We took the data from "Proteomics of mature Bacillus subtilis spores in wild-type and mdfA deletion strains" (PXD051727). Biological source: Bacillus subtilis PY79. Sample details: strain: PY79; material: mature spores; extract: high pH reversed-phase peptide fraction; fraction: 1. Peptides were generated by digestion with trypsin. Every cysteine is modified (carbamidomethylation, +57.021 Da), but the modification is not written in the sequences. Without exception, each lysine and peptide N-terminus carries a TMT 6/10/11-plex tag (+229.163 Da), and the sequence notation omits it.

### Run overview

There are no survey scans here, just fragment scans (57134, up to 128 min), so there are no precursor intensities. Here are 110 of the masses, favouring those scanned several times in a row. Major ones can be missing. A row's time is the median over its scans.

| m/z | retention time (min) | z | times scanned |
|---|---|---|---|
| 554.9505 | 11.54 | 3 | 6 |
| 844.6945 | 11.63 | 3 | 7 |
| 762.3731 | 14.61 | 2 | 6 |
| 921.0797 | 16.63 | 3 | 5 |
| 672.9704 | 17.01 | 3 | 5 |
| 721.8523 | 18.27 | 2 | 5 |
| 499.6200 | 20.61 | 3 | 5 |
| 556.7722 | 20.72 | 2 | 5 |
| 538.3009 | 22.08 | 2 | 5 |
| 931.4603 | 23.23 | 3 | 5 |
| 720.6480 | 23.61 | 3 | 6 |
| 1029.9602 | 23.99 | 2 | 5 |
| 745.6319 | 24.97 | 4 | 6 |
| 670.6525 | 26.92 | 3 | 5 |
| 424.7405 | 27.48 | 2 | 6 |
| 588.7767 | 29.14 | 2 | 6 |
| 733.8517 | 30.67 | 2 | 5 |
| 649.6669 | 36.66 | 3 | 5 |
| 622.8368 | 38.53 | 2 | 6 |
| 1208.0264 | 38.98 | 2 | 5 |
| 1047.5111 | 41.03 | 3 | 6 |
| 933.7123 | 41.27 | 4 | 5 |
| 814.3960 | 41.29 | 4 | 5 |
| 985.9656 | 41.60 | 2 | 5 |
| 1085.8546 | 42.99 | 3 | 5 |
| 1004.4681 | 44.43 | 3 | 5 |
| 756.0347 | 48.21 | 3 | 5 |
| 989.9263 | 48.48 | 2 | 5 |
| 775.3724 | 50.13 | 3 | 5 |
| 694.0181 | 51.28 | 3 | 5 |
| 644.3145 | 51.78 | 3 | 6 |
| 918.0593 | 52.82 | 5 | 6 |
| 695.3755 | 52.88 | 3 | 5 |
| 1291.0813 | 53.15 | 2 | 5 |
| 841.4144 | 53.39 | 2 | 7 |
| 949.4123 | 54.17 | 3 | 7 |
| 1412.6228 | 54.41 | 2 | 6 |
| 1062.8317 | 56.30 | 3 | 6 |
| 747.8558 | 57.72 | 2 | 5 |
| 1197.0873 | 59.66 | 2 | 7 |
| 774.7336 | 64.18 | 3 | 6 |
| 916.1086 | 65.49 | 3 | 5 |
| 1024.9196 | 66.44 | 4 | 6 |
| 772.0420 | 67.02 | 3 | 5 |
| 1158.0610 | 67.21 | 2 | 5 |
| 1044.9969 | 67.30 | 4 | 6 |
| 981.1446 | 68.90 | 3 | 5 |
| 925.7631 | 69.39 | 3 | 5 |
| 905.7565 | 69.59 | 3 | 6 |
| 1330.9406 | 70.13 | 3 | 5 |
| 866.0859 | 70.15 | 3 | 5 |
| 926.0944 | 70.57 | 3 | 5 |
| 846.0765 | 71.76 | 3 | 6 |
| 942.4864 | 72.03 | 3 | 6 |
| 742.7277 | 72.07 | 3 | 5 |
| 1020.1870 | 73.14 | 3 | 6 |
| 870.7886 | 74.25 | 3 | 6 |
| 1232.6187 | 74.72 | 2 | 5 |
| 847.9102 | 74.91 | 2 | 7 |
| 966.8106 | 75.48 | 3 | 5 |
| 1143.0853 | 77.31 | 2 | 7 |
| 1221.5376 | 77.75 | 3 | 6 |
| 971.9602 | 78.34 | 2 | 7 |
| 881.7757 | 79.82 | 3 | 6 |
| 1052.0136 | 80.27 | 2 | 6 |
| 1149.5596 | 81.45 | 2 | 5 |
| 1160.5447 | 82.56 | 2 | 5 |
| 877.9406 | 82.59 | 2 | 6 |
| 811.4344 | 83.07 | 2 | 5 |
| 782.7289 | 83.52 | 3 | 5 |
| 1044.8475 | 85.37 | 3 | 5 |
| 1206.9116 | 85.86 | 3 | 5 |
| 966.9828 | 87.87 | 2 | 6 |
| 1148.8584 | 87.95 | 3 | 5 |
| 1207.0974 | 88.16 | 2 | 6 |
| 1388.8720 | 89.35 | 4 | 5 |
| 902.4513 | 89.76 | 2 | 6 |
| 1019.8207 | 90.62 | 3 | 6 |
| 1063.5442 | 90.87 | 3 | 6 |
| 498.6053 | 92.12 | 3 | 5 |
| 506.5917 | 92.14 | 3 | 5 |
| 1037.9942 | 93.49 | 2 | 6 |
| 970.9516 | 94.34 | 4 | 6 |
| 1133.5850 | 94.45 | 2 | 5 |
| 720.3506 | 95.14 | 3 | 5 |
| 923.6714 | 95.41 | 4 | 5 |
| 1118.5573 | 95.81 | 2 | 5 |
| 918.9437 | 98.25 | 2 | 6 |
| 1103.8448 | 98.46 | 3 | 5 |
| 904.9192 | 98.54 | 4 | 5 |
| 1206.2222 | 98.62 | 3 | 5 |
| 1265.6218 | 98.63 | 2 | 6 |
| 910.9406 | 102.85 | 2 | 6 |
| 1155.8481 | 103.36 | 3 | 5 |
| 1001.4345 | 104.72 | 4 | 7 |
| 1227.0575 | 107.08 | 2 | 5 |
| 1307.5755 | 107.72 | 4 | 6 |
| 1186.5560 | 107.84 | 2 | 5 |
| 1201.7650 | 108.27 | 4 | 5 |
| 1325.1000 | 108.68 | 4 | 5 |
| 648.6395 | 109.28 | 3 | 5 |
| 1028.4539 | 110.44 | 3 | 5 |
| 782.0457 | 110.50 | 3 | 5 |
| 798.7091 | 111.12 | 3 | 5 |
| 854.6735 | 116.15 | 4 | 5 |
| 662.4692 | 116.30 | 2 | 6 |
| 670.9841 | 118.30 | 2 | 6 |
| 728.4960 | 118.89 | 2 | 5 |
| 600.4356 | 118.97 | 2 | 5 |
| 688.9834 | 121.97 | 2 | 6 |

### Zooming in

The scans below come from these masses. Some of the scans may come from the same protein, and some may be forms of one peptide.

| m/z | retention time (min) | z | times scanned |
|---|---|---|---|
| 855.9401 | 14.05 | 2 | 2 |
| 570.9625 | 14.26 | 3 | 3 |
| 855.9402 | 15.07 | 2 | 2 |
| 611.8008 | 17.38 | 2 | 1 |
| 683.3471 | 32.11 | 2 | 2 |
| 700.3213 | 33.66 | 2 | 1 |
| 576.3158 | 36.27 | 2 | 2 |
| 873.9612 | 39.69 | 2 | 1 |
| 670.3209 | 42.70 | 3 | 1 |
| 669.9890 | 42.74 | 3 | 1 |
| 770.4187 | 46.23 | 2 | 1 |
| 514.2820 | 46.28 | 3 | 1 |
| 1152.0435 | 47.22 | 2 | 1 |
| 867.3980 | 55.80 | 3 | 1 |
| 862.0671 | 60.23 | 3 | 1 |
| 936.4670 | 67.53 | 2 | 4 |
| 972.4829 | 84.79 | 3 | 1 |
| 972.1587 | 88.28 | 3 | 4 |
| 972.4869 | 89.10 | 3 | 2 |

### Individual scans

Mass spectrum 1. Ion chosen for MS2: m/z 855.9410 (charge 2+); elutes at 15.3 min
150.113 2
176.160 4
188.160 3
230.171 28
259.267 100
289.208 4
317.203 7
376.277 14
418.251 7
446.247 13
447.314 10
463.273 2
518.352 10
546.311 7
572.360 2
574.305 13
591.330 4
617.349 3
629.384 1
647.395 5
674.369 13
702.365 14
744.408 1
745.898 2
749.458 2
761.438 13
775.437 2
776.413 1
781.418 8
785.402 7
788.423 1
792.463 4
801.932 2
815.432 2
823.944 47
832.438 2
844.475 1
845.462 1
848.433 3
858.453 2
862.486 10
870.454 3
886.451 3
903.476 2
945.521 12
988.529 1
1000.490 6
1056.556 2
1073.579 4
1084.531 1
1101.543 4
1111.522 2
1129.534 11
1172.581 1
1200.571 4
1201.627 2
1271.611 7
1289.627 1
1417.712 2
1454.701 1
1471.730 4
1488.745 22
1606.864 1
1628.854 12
Explained peaks: intact tag = 230.171 | a1 = 289.208 | b1 = 317.203 | y1 = 376.277 | a2 = 418.251 | b2 = 446.247 | y2 = 447.314 | y3 = 518.352 | a3 = 546.311 | b3 = 574.305 | y4-H2O = 629.384 | y4 = 647.395 | a4 = 674.369 | b4 = 702.365 | y5-NH3 = 744.408 | y5 = 761.438 | b5-CH4SO = 785.402 | precursor-CH4SO^2 = 823.944 | y6-H2O = 844.475 | y6-NH3 = 845.462 | y6 = 862.486 | b6-CH4SO = 886.451 | y7-CH4SO = 945.521 | b7-CH4SO = 1000.490 | y8-CH4SO = 1073.579 | b8-CH4SO = 1129.534 | b9-CH4SO = 1200.571 | b10-CH4SO = 1271.611
Proposed peptide: SEQQM[Oxidation]TNEAAK
ID confidence: 99%

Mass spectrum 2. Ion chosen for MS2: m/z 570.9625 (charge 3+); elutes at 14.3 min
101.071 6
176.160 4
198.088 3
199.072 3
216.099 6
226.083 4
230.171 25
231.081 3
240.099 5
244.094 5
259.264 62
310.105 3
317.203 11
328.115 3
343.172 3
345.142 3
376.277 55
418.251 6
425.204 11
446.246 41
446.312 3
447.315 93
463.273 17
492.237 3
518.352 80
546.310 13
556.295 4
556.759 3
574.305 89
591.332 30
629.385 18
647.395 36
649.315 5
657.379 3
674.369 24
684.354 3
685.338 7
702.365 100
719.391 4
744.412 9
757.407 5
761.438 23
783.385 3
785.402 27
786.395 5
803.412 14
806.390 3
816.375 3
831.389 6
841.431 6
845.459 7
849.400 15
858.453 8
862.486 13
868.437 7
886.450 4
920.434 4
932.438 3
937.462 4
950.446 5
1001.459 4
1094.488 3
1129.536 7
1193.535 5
Same neutral mass as scan 1, in a different charge state. Shared peaks include scan 1's b3, b4, y1, y2, y3, y4, y5 and y6.
Explained peaks: immonium Q = 101.071 | internal TN-H2O = 198.088 | internal TN = 216.099 | internal NE-H2O = 226.083 | intact tag = 230.171 | internal NE = 244.094 | b1 = 317.203 | internal TNE = 345.142 | y1 = 376.277 | a2 = 418.251 | b2 = 446.246 | y2 = 447.315 | y3 = 518.352 | a3 = 546.310 | b3-H2O = 556.295 | b3 = 574.305 | y4-H2O = 629.385 | y4 = 647.395 | a4 = 674.369 | b4-H2O = 684.354 | b4-NH3 = 685.338 | b4 = 702.365 | y5-NH3 = 744.412 | y5 = 761.438 | b5-CH4SO = 785.402 | b5-H2O = 831.389 | y6-NH3 = 845.459 | b5 = 849.400 | y6 = 862.486 | b6-CH4SO = 886.450 | b6-H2O = 932.438 | b6 = 950.446 | b8-CH4SO = 1129.536 | b8 = 1193.535
Proposed peptide: SEQQM[Oxidation]TNEAAK
ID confidence: 99%

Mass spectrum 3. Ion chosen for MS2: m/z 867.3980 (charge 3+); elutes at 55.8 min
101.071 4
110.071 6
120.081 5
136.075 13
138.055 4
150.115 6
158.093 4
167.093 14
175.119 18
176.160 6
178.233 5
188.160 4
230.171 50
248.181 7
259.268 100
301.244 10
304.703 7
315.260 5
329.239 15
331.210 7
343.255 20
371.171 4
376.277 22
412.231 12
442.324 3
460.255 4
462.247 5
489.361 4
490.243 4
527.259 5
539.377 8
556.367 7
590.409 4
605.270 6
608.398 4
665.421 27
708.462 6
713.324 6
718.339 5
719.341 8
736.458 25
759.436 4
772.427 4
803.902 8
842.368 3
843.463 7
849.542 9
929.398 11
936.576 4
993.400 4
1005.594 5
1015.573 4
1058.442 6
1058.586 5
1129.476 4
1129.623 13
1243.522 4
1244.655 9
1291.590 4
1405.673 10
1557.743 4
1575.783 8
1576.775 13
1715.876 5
Explained peaks: nothing assigned
Proposed peptide: none found

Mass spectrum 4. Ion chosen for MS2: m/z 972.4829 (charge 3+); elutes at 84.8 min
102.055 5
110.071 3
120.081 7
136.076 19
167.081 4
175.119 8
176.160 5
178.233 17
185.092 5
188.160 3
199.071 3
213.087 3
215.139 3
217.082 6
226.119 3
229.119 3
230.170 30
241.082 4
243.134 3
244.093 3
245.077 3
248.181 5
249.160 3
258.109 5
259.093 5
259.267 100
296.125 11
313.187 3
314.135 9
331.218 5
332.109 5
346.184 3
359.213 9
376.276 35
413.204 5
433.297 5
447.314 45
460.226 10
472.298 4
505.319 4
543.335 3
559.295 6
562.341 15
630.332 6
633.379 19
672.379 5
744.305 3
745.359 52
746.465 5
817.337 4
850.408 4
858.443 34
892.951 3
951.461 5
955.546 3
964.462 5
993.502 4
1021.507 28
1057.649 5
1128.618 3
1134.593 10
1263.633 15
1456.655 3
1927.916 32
Explained peaks: immonium E = 102.055 | immonium Y = 136.076 | internal PS-H2O = 167.081 | internal PS = 185.092 | internal SE-H2O = 199.071 | internal LE-CO = 215.139 | internal SE = 217.082 | internal DL = 229.119 | intact tag = 230.170 | internal LE = 243.134 | internal ED = 245.077 | internal AN[Deamidated]A = 258.109 | internal EPS-H2O = 296.125 | internal EPS = 314.135 | internal SED = 332.109 | y1 = 376.276 | internal PSEV = 413.204 | y2 = 447.314 | b2 = 460.226 | b3 = 559.295 | y3 = 562.341 | b4 = 630.332 | y4 = 633.379 | b5 = 745.359 | y5 = 746.465 | b6 = 858.443 | b7 = 1021.507 | b8 = 1134.593 | b9 = 1263.633
Proposed peptide: DDVADLYLEPSEVSEDYIAN[Deamidated]AK
ID confidence: 99%

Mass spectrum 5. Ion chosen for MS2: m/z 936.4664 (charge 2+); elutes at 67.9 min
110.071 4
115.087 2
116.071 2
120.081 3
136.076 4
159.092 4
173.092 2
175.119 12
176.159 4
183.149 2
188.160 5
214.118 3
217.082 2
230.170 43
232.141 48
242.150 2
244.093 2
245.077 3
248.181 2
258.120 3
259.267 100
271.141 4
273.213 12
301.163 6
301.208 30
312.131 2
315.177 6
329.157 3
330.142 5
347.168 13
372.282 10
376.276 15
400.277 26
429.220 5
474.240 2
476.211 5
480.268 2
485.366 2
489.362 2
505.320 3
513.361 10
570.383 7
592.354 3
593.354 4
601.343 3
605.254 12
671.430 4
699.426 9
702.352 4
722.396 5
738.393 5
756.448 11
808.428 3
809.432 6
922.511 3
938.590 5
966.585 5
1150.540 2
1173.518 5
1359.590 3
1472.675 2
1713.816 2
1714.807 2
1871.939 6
Explained peaks: immonium W = 159.092 | y1 = 175.119 | internal DE-CO = 217.082 | intact tag = 230.170 | y2 = 232.141 | internal GEG = 244.093 | internal DE = 245.077 | a1 = 273.213 | b1 = 301.208 | y3-H2O = 329.157 | y3-NH3 = 330.142 | y3 = 347.168 | a2 = 372.282 | b2 = 400.277 | y4 = 476.211 | a3 = 485.366 | b3 = 513.361 | b4 = 570.383 | y5 = 605.254 | a5 = 671.430 | b5 = 699.426 | b6 = 756.448 | a8 = 938.590 | b8 = 966.585 | y10 = 1173.518 | y12 = 1359.590 | y13 = 1472.675 | precursor = 1871.939
Proposed peptide: AVIGEGPLWDEEN[Deamidated]GR
ID confidence: 99%

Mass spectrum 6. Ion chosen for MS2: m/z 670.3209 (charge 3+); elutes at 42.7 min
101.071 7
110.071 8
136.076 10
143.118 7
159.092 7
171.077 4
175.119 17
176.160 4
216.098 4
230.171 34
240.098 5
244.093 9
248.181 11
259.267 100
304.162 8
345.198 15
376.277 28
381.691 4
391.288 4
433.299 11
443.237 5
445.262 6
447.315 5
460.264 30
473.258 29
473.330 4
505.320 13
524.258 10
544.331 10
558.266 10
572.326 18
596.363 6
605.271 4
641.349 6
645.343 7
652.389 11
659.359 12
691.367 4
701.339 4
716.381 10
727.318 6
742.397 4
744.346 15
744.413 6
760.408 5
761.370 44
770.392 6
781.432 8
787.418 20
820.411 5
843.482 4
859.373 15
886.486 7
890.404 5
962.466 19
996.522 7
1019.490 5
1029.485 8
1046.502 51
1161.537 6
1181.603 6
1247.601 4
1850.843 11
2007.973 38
Explained peaks: immonium Q = 101.071 | immonium W = 159.092 | y1 = 175.119 | intact tag = 230.171 | y2 = 304.162 | b1 = 345.198 | y3-NH3 = 443.237 | a2 = 445.262 | y3 = 460.264 | b2 = 473.258 | a3 = 544.331 | y4-NH3 = 558.266 | b3 = 572.326 | b4-H2O = 641.349 | b4 = 659.359 | b5-H2O = 742.397 | y5-NH3 = 744.346 | b5 = 760.408 | y5 = 761.370 | y6-NH3 = 859.373 | b7 = 962.466 | b8 = 1019.490 | y8-NH3 = 1029.485 | y8 = 1046.502 | y9 = 1161.537 | b10 = 1247.601 | precursor = 2007.973
Proposed peptide: DQVSTSN[Deamidated]GLDWDRER at M+1
ID confidence: 90%

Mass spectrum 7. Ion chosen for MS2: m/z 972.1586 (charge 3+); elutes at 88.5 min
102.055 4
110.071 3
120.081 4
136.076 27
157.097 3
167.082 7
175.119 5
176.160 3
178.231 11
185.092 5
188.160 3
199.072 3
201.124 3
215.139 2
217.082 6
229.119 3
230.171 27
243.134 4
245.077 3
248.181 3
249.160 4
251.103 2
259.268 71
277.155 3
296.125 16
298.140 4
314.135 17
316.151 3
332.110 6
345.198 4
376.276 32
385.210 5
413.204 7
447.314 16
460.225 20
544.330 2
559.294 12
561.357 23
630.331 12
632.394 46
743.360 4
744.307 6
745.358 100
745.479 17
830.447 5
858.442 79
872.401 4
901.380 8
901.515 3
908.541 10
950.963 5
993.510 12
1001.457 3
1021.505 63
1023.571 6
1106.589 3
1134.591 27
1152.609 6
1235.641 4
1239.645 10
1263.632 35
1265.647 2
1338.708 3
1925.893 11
Compared with scan 4, the neutral mass is about 0.97 Da lighter. The peaks in common include that scan's b4, b5, b6, b7, b8, b9, y1 and y2. Shifted by that mass: scan 4's y3 to 561.357, y4 to 632.394, y5 to 745.479.
Explained peaks: immonium E = 102.055 | immonium Y = 136.076 | internal PS-CO = 157.097 | internal PS-H2O = 167.082 | internal PS = 185.092 | internal SE-H2O = 199.072 | internal DL-CO = 201.124 | internal LE-CO = 215.139 | internal SE = 217.082 | internal DL = 229.119 | intact tag = 230.171 | internal LE = 243.134 | internal ED = 245.077 | internal LY-CO = 249.160 | internal LY = 277.155 | internal EPS-H2O = 296.125 | internal SEV-H2O = 298.140 | internal EPS = 314.135 | internal SEV = 316.151 | internal SED = 332.110 | b1 = 345.198 | y1 = 376.276 | internal PSEV = 413.204 | y2 = 447.314 | b2 = 460.225 | y3-NH3 = 544.330 | b3 = 559.294 | y3 = 561.357 | b4 = 630.331 | y4 = 632.394 | b5 = 745.358 | y5 = 745.479 | a6 = 830.447 | b6 = 858.442 | y6 = 908.541 | a7 = 993.510 | b7 = 1021.505 | y7 = 1023.571 | a8 = 1106.589 | b8 = 1134.591 | y8 = 1152.609 | a9 = 1235.641 | y9 = 1239.645 | b9 = 1263.632 | y10 = 1338.708
Proposed peptide: DDVADLYLEPSEVSEDYIANAK
ID confidence: 99%

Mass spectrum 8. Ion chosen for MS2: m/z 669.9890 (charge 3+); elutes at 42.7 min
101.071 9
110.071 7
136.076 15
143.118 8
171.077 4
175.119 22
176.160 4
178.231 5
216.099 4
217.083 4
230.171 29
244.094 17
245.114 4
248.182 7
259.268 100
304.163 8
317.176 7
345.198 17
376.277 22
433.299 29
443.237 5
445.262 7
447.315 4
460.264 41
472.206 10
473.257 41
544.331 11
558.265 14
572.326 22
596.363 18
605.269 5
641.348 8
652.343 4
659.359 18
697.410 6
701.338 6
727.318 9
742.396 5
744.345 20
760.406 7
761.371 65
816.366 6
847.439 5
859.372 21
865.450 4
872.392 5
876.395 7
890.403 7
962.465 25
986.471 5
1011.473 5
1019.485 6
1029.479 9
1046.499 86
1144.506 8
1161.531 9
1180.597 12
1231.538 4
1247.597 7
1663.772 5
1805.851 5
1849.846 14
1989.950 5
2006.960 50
Explained peaks: immonium Q = 101.071 | y1 = 175.119 | intact tag = 230.171 | y2 = 304.163 | b1 = 345.198 | y3-NH3 = 443.237 | a2 = 445.262 | y3 = 460.264 | b2 = 473.257 | a3 = 544.331 | y4-NH3 = 558.265 | b3 = 572.326 | b4-H2O = 641.348 | b4 = 659.359 | b5-H2O = 742.396 | y5-NH3 = 744.345 | b5 = 760.406 | y5 = 761.371 | b6 = 847.439 | y6-NH3 = 859.372 | y6 = 876.395 | b7 = 962.465 | b8 = 1019.485 | y8-NH3 = 1029.479 | y8 = 1046.499 | y9-NH3 = 1144.506 | y9 = 1161.531 | y10-NH3 = 1231.538 | b10 = 1247.597 | y14 = 1663.772
Proposed peptide: DQVSTSN[Deamidated]GLDWDRER
ID confidence: 99%

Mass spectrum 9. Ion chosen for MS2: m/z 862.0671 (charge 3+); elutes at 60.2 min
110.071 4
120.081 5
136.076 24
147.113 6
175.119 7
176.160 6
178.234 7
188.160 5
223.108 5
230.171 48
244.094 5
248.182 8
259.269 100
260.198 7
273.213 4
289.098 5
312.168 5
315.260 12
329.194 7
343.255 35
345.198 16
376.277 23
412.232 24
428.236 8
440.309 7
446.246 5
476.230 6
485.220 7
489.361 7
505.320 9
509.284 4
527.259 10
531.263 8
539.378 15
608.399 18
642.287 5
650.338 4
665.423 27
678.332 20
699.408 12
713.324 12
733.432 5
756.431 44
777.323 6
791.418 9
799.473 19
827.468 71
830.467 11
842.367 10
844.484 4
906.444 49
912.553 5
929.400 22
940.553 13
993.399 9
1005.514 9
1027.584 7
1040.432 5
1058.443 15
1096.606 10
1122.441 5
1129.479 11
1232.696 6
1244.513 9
Explained peaks: immonium Y = 136.076 | y1 = 175.119 | intact tag = 230.171 | internal CGA = 289.098 | y3-NH3 = 312.168 | a1 = 315.260 | y3 = 329.194 | b1 = 343.255 | y4-CH4SO = 412.232 | b2 = 440.309 | y4 = 476.230 | internal PVCGA = 485.220 | y5-CH4SO = 527.259 | b3 = 539.378 | y6-CH4SO = 642.287 | b4 = 699.408 | y7-CH4SO = 713.324 | b5 = 756.431 | y7 = 777.323 | a6 = 799.473 | b6 = 827.468 | y8-CH4SO = 842.367 | a7 = 912.553 | y9-CH4SO = 929.400 | b7 = 940.553 | y9 = 993.399 | b8 = 1027.584 | y10-CH4SO = 1058.443 | b9-H2O = 1096.606 | y10 = 1122.441 | y11-CH4SO = 1129.479
Proposed peptide: IPVCGAISSYNAESEADDM[Oxidation]GPR
ID confidence: 99%

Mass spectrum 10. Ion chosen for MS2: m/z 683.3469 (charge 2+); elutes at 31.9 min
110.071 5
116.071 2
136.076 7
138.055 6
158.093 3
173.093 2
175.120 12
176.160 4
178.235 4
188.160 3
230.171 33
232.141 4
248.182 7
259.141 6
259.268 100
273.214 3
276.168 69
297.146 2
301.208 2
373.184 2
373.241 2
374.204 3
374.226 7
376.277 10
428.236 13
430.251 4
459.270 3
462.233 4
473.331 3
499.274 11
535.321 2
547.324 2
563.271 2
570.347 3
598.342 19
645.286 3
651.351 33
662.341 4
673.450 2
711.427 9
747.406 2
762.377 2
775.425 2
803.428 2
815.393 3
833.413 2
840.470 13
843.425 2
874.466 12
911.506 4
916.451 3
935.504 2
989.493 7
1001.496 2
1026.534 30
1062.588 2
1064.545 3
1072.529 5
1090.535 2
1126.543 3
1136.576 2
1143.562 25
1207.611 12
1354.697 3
Explained peaks: y1-NH3 = 158.093 | y1 = 175.120 | intact tag = 230.171 | y2-NH3 = 259.141 | y2 = 276.168 | y3-H2O = 373.184 | b2-CH4SO = 428.236 | y4 = 462.233 | b3-CH4SO = 499.274 | b3 = 563.271 | b4-CH4SO = 598.342 | precursor-CH4SO^2 = 651.351 | b4 = 662.341 | b5-CH4SO = 711.427 | b5 = 775.425 | y7 = 803.428 | b6-CH4SO = 840.470 | y8 = 874.466 | b7-CH4SO = 911.506 | y9 = 989.493 | b8-CH4SO = 1026.534 | b8-H2O = 1072.529 | b8 = 1090.535
Proposed peptide: M[Oxidation]DAVLEADTR
ID confidence: 99%

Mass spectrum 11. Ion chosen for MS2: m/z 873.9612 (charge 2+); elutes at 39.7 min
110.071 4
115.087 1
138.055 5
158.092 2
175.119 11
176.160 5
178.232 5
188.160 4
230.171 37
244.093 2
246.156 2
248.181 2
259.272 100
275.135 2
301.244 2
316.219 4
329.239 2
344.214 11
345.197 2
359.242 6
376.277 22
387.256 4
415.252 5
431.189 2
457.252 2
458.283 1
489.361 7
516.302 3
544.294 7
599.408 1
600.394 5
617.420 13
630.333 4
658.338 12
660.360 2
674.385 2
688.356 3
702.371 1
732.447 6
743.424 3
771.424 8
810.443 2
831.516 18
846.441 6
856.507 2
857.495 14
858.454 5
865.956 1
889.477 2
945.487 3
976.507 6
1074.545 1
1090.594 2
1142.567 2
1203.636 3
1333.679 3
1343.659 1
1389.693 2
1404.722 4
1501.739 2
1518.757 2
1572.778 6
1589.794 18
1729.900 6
Explained peaks: y1-NH3 = 158.092 | y1 = 175.119 | intact tag = 230.171 | y2 = 246.156 | a1 = 316.219 | b1 = 344.214 | y3 = 359.242 | a2 = 387.256 | b2 = 415.252 | a3 = 516.302 | b3 = 544.294 | b4 = 658.338 | y6 = 674.385 | a5 = 743.424 | b5 = 771.424 | b6 = 858.454 | y8 = 889.477 | b7 = 945.487 | y9 = 976.507 | b9-H2O = 1142.567 | y11 = 1203.636
Proposed peptide: NAENISSQSVEIAR
ID confidence: 99%

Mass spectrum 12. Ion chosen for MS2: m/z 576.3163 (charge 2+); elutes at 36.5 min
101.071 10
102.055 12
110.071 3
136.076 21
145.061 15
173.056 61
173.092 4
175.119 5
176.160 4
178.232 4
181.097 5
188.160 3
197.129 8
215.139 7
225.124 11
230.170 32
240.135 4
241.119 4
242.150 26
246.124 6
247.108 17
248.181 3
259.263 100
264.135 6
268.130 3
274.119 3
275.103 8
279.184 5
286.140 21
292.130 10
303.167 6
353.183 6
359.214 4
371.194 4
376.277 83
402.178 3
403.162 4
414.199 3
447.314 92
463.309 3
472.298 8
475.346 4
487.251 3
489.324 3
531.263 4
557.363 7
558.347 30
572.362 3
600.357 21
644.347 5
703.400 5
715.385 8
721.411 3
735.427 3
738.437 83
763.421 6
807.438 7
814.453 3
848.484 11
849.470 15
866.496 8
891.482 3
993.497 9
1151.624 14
Explained peaks: immonium E = 102.055 | immonium Y = 136.076 | y1 = 175.119 | intact tag = 230.170 | b3 = 531.263 | b4 = 644.347 | b5 = 715.385 | y7 = 807.438 | b6 = 814.453 | precursor = 1151.624
Proposed peptide: DGELAVYR
ID confidence: 90%

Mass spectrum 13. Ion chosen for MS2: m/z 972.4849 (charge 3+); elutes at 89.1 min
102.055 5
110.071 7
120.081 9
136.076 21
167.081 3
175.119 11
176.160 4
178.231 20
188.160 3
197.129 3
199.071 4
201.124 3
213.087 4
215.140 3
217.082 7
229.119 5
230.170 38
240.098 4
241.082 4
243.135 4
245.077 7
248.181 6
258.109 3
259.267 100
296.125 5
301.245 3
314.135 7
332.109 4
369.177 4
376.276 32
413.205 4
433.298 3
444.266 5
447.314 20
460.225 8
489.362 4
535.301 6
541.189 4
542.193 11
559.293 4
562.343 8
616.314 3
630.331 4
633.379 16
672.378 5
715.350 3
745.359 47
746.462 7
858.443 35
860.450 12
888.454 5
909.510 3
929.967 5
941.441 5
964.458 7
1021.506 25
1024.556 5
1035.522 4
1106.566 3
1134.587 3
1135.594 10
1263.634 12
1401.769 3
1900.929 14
Same precursor as scan 4, but 4 min later. The peaks in common include that scan's b7, b8, b9, y1, y2, y3, y4 and y5.
Explained peaks: immonium E = 102.055 | immonium Y = 136.076 | internal SE-H2O = 199.071 | internal DL-CO = 201.124 | internal LE-CO = 215.140 | internal SE = 217.082 | internal DL = 229.119 | intact tag = 230.170 | internal LE = 243.135 | internal ED = 245.077 | internal AN[Deamidated]A = 258.109 | internal EPS-H2O = 296.125 | internal EPS = 314.135 | internal SED = 332.109 | y1 = 376.276 | internal PSEV = 413.205 | y2 = 447.314 | b2 = 460.225 | b3 = 559.293 | y3 = 562.343 | b4 = 630.331 | y4 = 633.379 | b5 = 745.359 | y5 = 746.462 | b6 = 858.443 | b7 = 1021.506 | y7 = 1024.556 | b8 = 1134.587 | y8-H2O = 1135.594 | b9 = 1263.634
Proposed peptide: DDVADLYLEPSEVSEDYIAN[Deamidated]AK
ID confidence: 99%

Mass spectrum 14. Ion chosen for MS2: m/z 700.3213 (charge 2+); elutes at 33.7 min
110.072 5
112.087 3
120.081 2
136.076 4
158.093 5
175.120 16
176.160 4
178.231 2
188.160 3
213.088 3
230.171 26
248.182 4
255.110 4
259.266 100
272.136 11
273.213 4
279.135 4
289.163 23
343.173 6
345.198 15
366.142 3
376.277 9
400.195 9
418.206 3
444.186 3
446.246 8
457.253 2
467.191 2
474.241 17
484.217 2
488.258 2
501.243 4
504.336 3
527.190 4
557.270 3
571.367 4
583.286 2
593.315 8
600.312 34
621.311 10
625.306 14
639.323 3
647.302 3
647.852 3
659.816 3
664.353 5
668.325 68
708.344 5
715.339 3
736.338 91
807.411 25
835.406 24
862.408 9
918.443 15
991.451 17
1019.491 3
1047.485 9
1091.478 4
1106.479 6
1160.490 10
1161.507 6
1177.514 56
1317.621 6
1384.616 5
Explained peaks: immonium R-NH3 = 112.087 | immonium F = 120.081 | y1-NH3 = 158.093 | y1 = 175.120 | intact tag = 230.171 | y2-NH3 = 272.136 | y2 = 289.163 | b1 = 345.198 | y3-H2O = 400.195 | y3 = 418.206 | a2 = 446.246 | b2 = 474.241 | y4-CH4SO = 501.243 | a3 = 593.315 | y5-CH4SO = 600.312 | b3 = 621.311 | precursor-CH4SO^2 = 668.325 | a4 = 708.344 | y6-CH4SO = 715.339 | b4 = 736.338 | a5 = 807.411 | b5 = 835.406 | y7-CH4SO = 862.408 | b6-CH4SO = 918.443 | y8-CH4SO = 991.451 | b7-CH4SO = 1047.485
Proposed peptide: DEFDVM[Oxidation]ENR
ID confidence: 99%

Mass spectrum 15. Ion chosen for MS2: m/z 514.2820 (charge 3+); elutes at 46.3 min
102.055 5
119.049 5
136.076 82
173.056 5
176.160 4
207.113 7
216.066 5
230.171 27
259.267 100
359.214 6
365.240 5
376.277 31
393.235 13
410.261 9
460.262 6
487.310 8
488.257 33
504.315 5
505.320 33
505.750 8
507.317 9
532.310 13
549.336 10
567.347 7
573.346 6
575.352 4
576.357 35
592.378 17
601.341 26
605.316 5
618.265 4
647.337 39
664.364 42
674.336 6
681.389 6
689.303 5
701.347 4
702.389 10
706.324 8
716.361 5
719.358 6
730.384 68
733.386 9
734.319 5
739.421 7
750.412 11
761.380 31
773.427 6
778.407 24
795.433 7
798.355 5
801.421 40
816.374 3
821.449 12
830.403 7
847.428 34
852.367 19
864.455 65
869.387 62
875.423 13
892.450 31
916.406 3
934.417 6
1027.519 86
Explained peaks: immonium E = 102.055 | immonium Y = 136.076 | intact tag = 230.171 | b1 = 359.214 | y1 = 376.277 | a2 = 460.262 | y2-H2O = 487.310 | b2 = 488.257 | y2 = 505.320 | a3 = 573.346 | y3 = 576.357 | b3 = 601.341 | a4 = 702.389 | b4 = 730.384 | y4 = 739.421 | a5 = 773.427 | b5 = 801.421
Proposed peptide: EEIEAYAEK at M+1
ID confidence: 99%

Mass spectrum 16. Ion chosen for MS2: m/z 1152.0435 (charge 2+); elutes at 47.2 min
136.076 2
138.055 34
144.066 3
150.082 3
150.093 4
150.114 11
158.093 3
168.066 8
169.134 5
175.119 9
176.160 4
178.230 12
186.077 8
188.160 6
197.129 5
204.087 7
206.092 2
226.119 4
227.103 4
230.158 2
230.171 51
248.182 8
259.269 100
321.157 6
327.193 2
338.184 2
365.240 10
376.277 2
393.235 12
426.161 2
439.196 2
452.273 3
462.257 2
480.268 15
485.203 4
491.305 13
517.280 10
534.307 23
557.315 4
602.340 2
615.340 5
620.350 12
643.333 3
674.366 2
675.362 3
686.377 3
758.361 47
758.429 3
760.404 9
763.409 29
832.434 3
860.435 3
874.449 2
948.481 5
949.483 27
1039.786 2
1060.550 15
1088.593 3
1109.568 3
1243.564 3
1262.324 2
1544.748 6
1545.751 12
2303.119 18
Explained peaks: immonium Y = 136.076 | y1-NH3 = 158.093 | y1 = 175.119 | intact tag = 230.171 | y2-NH3 = 321.157 | y2 = 338.184 | a1 = 365.240 | b1 = 393.235 | a2 = 452.273 | b2-H2O = 462.257 | b2 = 480.268 | internal PQSGD = 485.203 | y4-NH3 = 517.280 | y4 = 534.307 | a3 = 615.340 | b3 = 643.333 | b4 = 758.361 | y6 = 760.404 | y7 = 874.449 | y9 = 1060.550 | y14 = 1544.748 | y14 13C = 1545.751
Proposed peptide: YSYDPQSGDVSNPEPVYR at M+1
ID confidence: 98%

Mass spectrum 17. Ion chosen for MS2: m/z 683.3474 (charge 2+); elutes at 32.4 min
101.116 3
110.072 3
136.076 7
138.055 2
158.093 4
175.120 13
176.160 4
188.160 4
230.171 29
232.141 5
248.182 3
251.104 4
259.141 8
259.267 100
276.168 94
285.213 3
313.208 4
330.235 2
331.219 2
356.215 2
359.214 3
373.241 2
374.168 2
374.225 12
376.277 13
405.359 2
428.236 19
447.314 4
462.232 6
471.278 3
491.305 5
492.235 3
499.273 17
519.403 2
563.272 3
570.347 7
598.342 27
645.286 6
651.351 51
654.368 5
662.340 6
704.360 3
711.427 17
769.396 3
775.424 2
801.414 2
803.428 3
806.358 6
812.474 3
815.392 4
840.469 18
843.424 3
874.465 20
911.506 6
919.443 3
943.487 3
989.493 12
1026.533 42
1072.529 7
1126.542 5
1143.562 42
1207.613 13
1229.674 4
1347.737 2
Same precursor as scan 10. Shared peaks include scan 10's b4, b5, y1, y2, y4, y7, y8 and y9.
Explained peaks: y1-NH3 = 158.093 | y1 = 175.120 | intact tag = 230.171 | y2-NH3 = 259.141 | y2 = 276.168 | y3-NH3 = 374.168 | b2-CH4SO = 428.236 | y4 = 462.232 | b2 = 492.235 | b3-CH4SO = 499.273 | b3 = 563.272 | b4-CH4SO = 598.342 | precursor-CH4SO^2 = 651.351 | b4 = 662.340 | y6 = 704.360 | b5-CH4SO = 711.427 | b5 = 775.424 | y7 = 803.428 | b6-CH4SO = 840.469 | y8 = 874.465 | b7-CH4SO = 911.506 | y9 = 989.493 | b8-CH4SO = 1026.533 | b8-H2O = 1072.529
Proposed peptide: M[Oxidation]DAVLEADTR
ID confidence: 99%

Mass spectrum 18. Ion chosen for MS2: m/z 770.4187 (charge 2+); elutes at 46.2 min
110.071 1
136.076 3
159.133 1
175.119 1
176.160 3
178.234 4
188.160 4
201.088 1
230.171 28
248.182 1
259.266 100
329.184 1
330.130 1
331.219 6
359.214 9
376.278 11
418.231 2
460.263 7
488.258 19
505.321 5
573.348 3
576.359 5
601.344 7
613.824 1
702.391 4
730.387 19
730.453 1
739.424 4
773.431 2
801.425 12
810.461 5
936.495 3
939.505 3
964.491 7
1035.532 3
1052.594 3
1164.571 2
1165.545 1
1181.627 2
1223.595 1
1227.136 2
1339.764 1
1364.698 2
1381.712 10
Explained peaks: immonium Y = 136.076 | internal EA = 201.088 | intact tag = 230.171 | a1 = 331.219 | b1 = 359.214 | y1 = 376.278 | a2 = 460.263 | b2 = 488.258 | y2 = 505.321 | a3 = 573.348 | y3 = 576.359 | b3 = 601.344 | a4 = 702.391 | b4 = 730.387 | y4 = 739.424 | a5 = 773.431 | b5 = 801.425 | y5 = 810.461 | a6 = 936.495 | y6 = 939.505 | b6 = 964.491 | b7 = 1035.532 | y7 = 1052.594 | b8 = 1164.571 | y8 = 1181.627
Proposed peptide: EEIEAYAEK
ID confidence: 99%

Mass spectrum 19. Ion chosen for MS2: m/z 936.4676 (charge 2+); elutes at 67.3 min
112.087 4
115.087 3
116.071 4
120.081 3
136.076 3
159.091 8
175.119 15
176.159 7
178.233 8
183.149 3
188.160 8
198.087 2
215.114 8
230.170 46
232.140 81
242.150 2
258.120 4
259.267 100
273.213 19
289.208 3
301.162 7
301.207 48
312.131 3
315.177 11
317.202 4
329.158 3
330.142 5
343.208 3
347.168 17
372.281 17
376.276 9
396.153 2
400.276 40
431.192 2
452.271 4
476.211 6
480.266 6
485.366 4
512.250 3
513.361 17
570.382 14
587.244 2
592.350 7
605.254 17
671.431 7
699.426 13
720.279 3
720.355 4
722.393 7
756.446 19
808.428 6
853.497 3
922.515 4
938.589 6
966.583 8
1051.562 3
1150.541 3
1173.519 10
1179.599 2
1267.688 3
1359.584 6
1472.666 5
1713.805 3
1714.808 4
The same precursor as scan 5. Recurring here: that scan's y1, y2, y3, y4, y5, y10, y12 and y13.
Explained peaks: immonium R-NH3 = 112.087 | immonium W = 159.091 | y1 = 175.119 | y2-NH3 = 215.114 | intact tag = 230.170 | y2 = 232.140 | a1 = 273.213 | b1 = 301.207 | y3-H2O = 329.158 | y3-NH3 = 330.142 | y3 = 347.168 | a2 = 372.281 | b2 = 400.276 | y4 = 476.211 | a3 = 485.366 | internal PLWD = 512.250 | b3 = 513.361 | b4 = 570.382 | y5-H2O = 587.244 | y5 = 605.254 | a5 = 671.431 | b5 = 699.426 | y6 = 720.279 | b6 = 756.446 | b7 = 853.497 | a8 = 938.589 | b8 = 966.583 | y10 = 1173.519 | b10 = 1267.688 | y12 = 1359.584 | y13 = 1472.666
Proposed peptide: AVIGEGPLWDEEN[Deamidated]GR
ID confidence: 99%

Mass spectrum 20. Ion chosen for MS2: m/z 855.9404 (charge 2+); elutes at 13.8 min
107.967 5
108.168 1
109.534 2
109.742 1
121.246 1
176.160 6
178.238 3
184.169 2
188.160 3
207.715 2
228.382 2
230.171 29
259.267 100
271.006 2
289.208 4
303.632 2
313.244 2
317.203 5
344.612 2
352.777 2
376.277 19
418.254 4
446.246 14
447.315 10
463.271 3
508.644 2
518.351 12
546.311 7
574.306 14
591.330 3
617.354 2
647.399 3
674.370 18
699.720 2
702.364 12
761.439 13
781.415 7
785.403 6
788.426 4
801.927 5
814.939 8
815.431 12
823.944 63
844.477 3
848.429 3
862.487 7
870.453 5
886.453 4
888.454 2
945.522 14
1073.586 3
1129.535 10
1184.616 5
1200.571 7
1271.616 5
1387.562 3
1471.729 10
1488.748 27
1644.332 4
Same neutral mass as scan 2, at another charge and at about the same time. The peaks in common include that scan's b3, b4, y1, y2, y3, y4, y5 and y6.
Explained peaks: intact tag = 230.171 | a1 = 289.208 | b1 = 317.203 | y1 = 376.277 | a2 = 418.254 | b2 = 446.246 | y2 = 447.315 | y3 = 518.351 | a3 = 546.311 | b3 = 574.306 | y4 = 647.399 | a4 = 674.370 | b4 = 702.364 | y5 = 761.439 | b5-CH4SO = 785.403 | precursor-CH4SO^2 = 823.944 | y6-H2O = 844.477 | y6 = 862.487 | b6-CH4SO = 886.453 | y7-CH4SO = 945.522 | y8-CH4SO = 1073.586 | b8-CH4SO = 1129.535 | b9-CH4SO = 1200.571 | b10-CH4SO = 1271.616
Proposed peptide: SEQQM[Oxidation]TNEAAK
ID confidence: 99%

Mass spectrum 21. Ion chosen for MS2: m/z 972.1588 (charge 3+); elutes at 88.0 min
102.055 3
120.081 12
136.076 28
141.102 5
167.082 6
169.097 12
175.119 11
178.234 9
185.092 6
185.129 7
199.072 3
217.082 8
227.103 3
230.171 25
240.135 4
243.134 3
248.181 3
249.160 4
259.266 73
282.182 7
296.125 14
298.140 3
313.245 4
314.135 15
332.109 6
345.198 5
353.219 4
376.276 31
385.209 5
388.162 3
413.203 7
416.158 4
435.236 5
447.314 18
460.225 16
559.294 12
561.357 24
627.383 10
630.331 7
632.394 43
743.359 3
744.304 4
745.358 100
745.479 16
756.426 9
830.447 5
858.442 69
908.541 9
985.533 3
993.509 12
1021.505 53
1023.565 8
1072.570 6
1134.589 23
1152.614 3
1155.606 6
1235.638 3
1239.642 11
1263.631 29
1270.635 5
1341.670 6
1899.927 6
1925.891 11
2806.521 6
The same precursor as scan 7. The peaks in common include that scan's y2, y3, y4, y5, y6, y7, y8 and y9.
Explained peaks: immonium E = 102.055 | immonium Y = 136.076 | internal PS-H2O = 167.082 | internal PS = 185.092 | internal IA = 185.129 | internal SE-H2O = 199.072 | internal SE = 217.082 | internal EP = 227.103 | intact tag = 230.171 | internal LE = 243.134 | internal EPS-H2O = 296.125 | internal EPS = 314.135 | internal SED = 332.109 | b1 = 345.198 | y1 = 376.276 | internal PSEV = 413.203 | y2 = 447.314 | b2 = 460.225 | b3 = 559.294 | y3 = 561.357 | b4 = 630.331 | y4 = 632.394 | b5 = 745.358 | y5 = 745.479 | a6 = 830.447 | b6 = 858.442 | y6 = 908.541 | a7 = 993.509 | b7 = 1021.505 | y7 = 1023.565 | b8 = 1134.589 | y8 = 1152.614 | a9 = 1235.638 | y9 = 1239.642 | b9 = 1263.631
Proposed peptide: DDVADLYLEPSEVSEDYIANAK
ID confidence: 99%

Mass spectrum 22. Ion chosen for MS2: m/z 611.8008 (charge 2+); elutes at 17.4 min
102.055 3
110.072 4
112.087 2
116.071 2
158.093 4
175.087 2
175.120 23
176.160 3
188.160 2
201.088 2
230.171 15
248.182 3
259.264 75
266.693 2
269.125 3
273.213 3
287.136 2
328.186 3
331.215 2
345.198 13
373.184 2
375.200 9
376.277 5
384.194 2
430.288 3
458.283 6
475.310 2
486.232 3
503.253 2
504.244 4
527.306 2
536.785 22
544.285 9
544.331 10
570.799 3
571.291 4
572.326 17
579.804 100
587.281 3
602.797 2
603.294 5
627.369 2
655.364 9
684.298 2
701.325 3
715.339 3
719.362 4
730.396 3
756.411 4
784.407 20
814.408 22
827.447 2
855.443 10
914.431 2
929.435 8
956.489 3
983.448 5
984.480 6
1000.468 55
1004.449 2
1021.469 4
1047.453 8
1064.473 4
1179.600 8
Explained peaks: immonium E = 102.055 | immonium R-NH3 = 112.087 | y1-NH3 = 158.093 | y1 = 175.120 | intact tag = 230.171 | y2-NH3 = 287.136 | b1 = 345.198 | y3 = 375.200 | a2 = 430.288 | b2 = 458.283 | y4-H2O = 486.232 | y4 = 504.244 | a3 = 544.331 | b3 = 572.326 | precursor-CH4SO^2 = 579.804 | y5-CH4SO = 587.281 | precursor-H2O^2 = 602.797 | precursor-NH3^2 = 603.294 | b4-CH4SO = 655.364 | y6-CH4SO = 701.325 | b4 = 719.362 | b5-CH4SO = 784.407 | y7-CH4SO = 814.408 | b6-CH4SO = 855.443
Proposed peptide: DLNM[Oxidation]EAER
ID confidence: 99%

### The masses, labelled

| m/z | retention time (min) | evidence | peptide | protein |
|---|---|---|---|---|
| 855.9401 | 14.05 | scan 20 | SEQQM[Oxidation]TNEAAK | chdC |
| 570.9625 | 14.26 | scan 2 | SEQQM[Oxidation]TNEAAK | chdC |
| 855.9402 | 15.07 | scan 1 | SEQQM[Oxidation]TNEAAK | chdC |
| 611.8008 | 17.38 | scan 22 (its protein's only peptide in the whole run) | DLNM[Oxidation]EAER | ykjA (rests on one peptide) |
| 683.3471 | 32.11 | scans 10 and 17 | M[Oxidation]DAVLEADTR | yvrE |
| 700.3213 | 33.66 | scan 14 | DEFDVM[Oxidation]ENR | iolC |
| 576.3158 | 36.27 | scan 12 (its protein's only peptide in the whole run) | DGELAVYR | yfnH (rests on one peptide) |
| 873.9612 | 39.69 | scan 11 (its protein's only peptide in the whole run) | NAENISSQSVEIAR | yceH (rests on one peptide) |
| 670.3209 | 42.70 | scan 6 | DQVSTSN[Deamidated]GLDWDRER at M+1 | yvrE |
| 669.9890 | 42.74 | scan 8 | DQVSTSN[Deamidated]GLDWDRER | yvrE |
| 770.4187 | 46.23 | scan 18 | EEIEAYAEK | tyrS1 |
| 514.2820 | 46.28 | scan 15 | EEIEAYAEK at M+1 | tyrS1 |
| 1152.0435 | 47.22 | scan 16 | YSYDPQSGDVSNPEPVYR at M+1 | yvrE |
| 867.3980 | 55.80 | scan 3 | no label | - |
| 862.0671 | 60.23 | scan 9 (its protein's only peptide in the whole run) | IPVCGAISSYNAESEADDM[Oxidation]GPR | yfmJ (rests on one peptide) |
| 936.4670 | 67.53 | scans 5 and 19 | AVIGEGPLWDEEN[Deamidated]GR | yvrE |
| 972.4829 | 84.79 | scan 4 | DDVADLYLEPSEVSEDYIAN[Deamidated]AK | iolC |
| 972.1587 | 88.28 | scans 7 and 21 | DDVADLYLEPSEVSEDYIANAK | iolC |
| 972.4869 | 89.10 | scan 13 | DDVADLYLEPSEVSEDYIAN[Deamidated]AK | iolC |

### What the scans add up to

- Scans 4, 7, 13, 14 and 21: 2 peptides of 5-dehydro-2-deoxygluconokinase (iolC, P42414). These scans cover residues 118-139 and 207-215 of its 325 residues.
- Scans 5, 6, 8, 10, 16, 17 and 19: 4 peptides of Putative sugar lactone lactonase YvrE (yvrE, O34940). These scans cover residues 1-25, 140-154 and 170-187 of its 292 residues.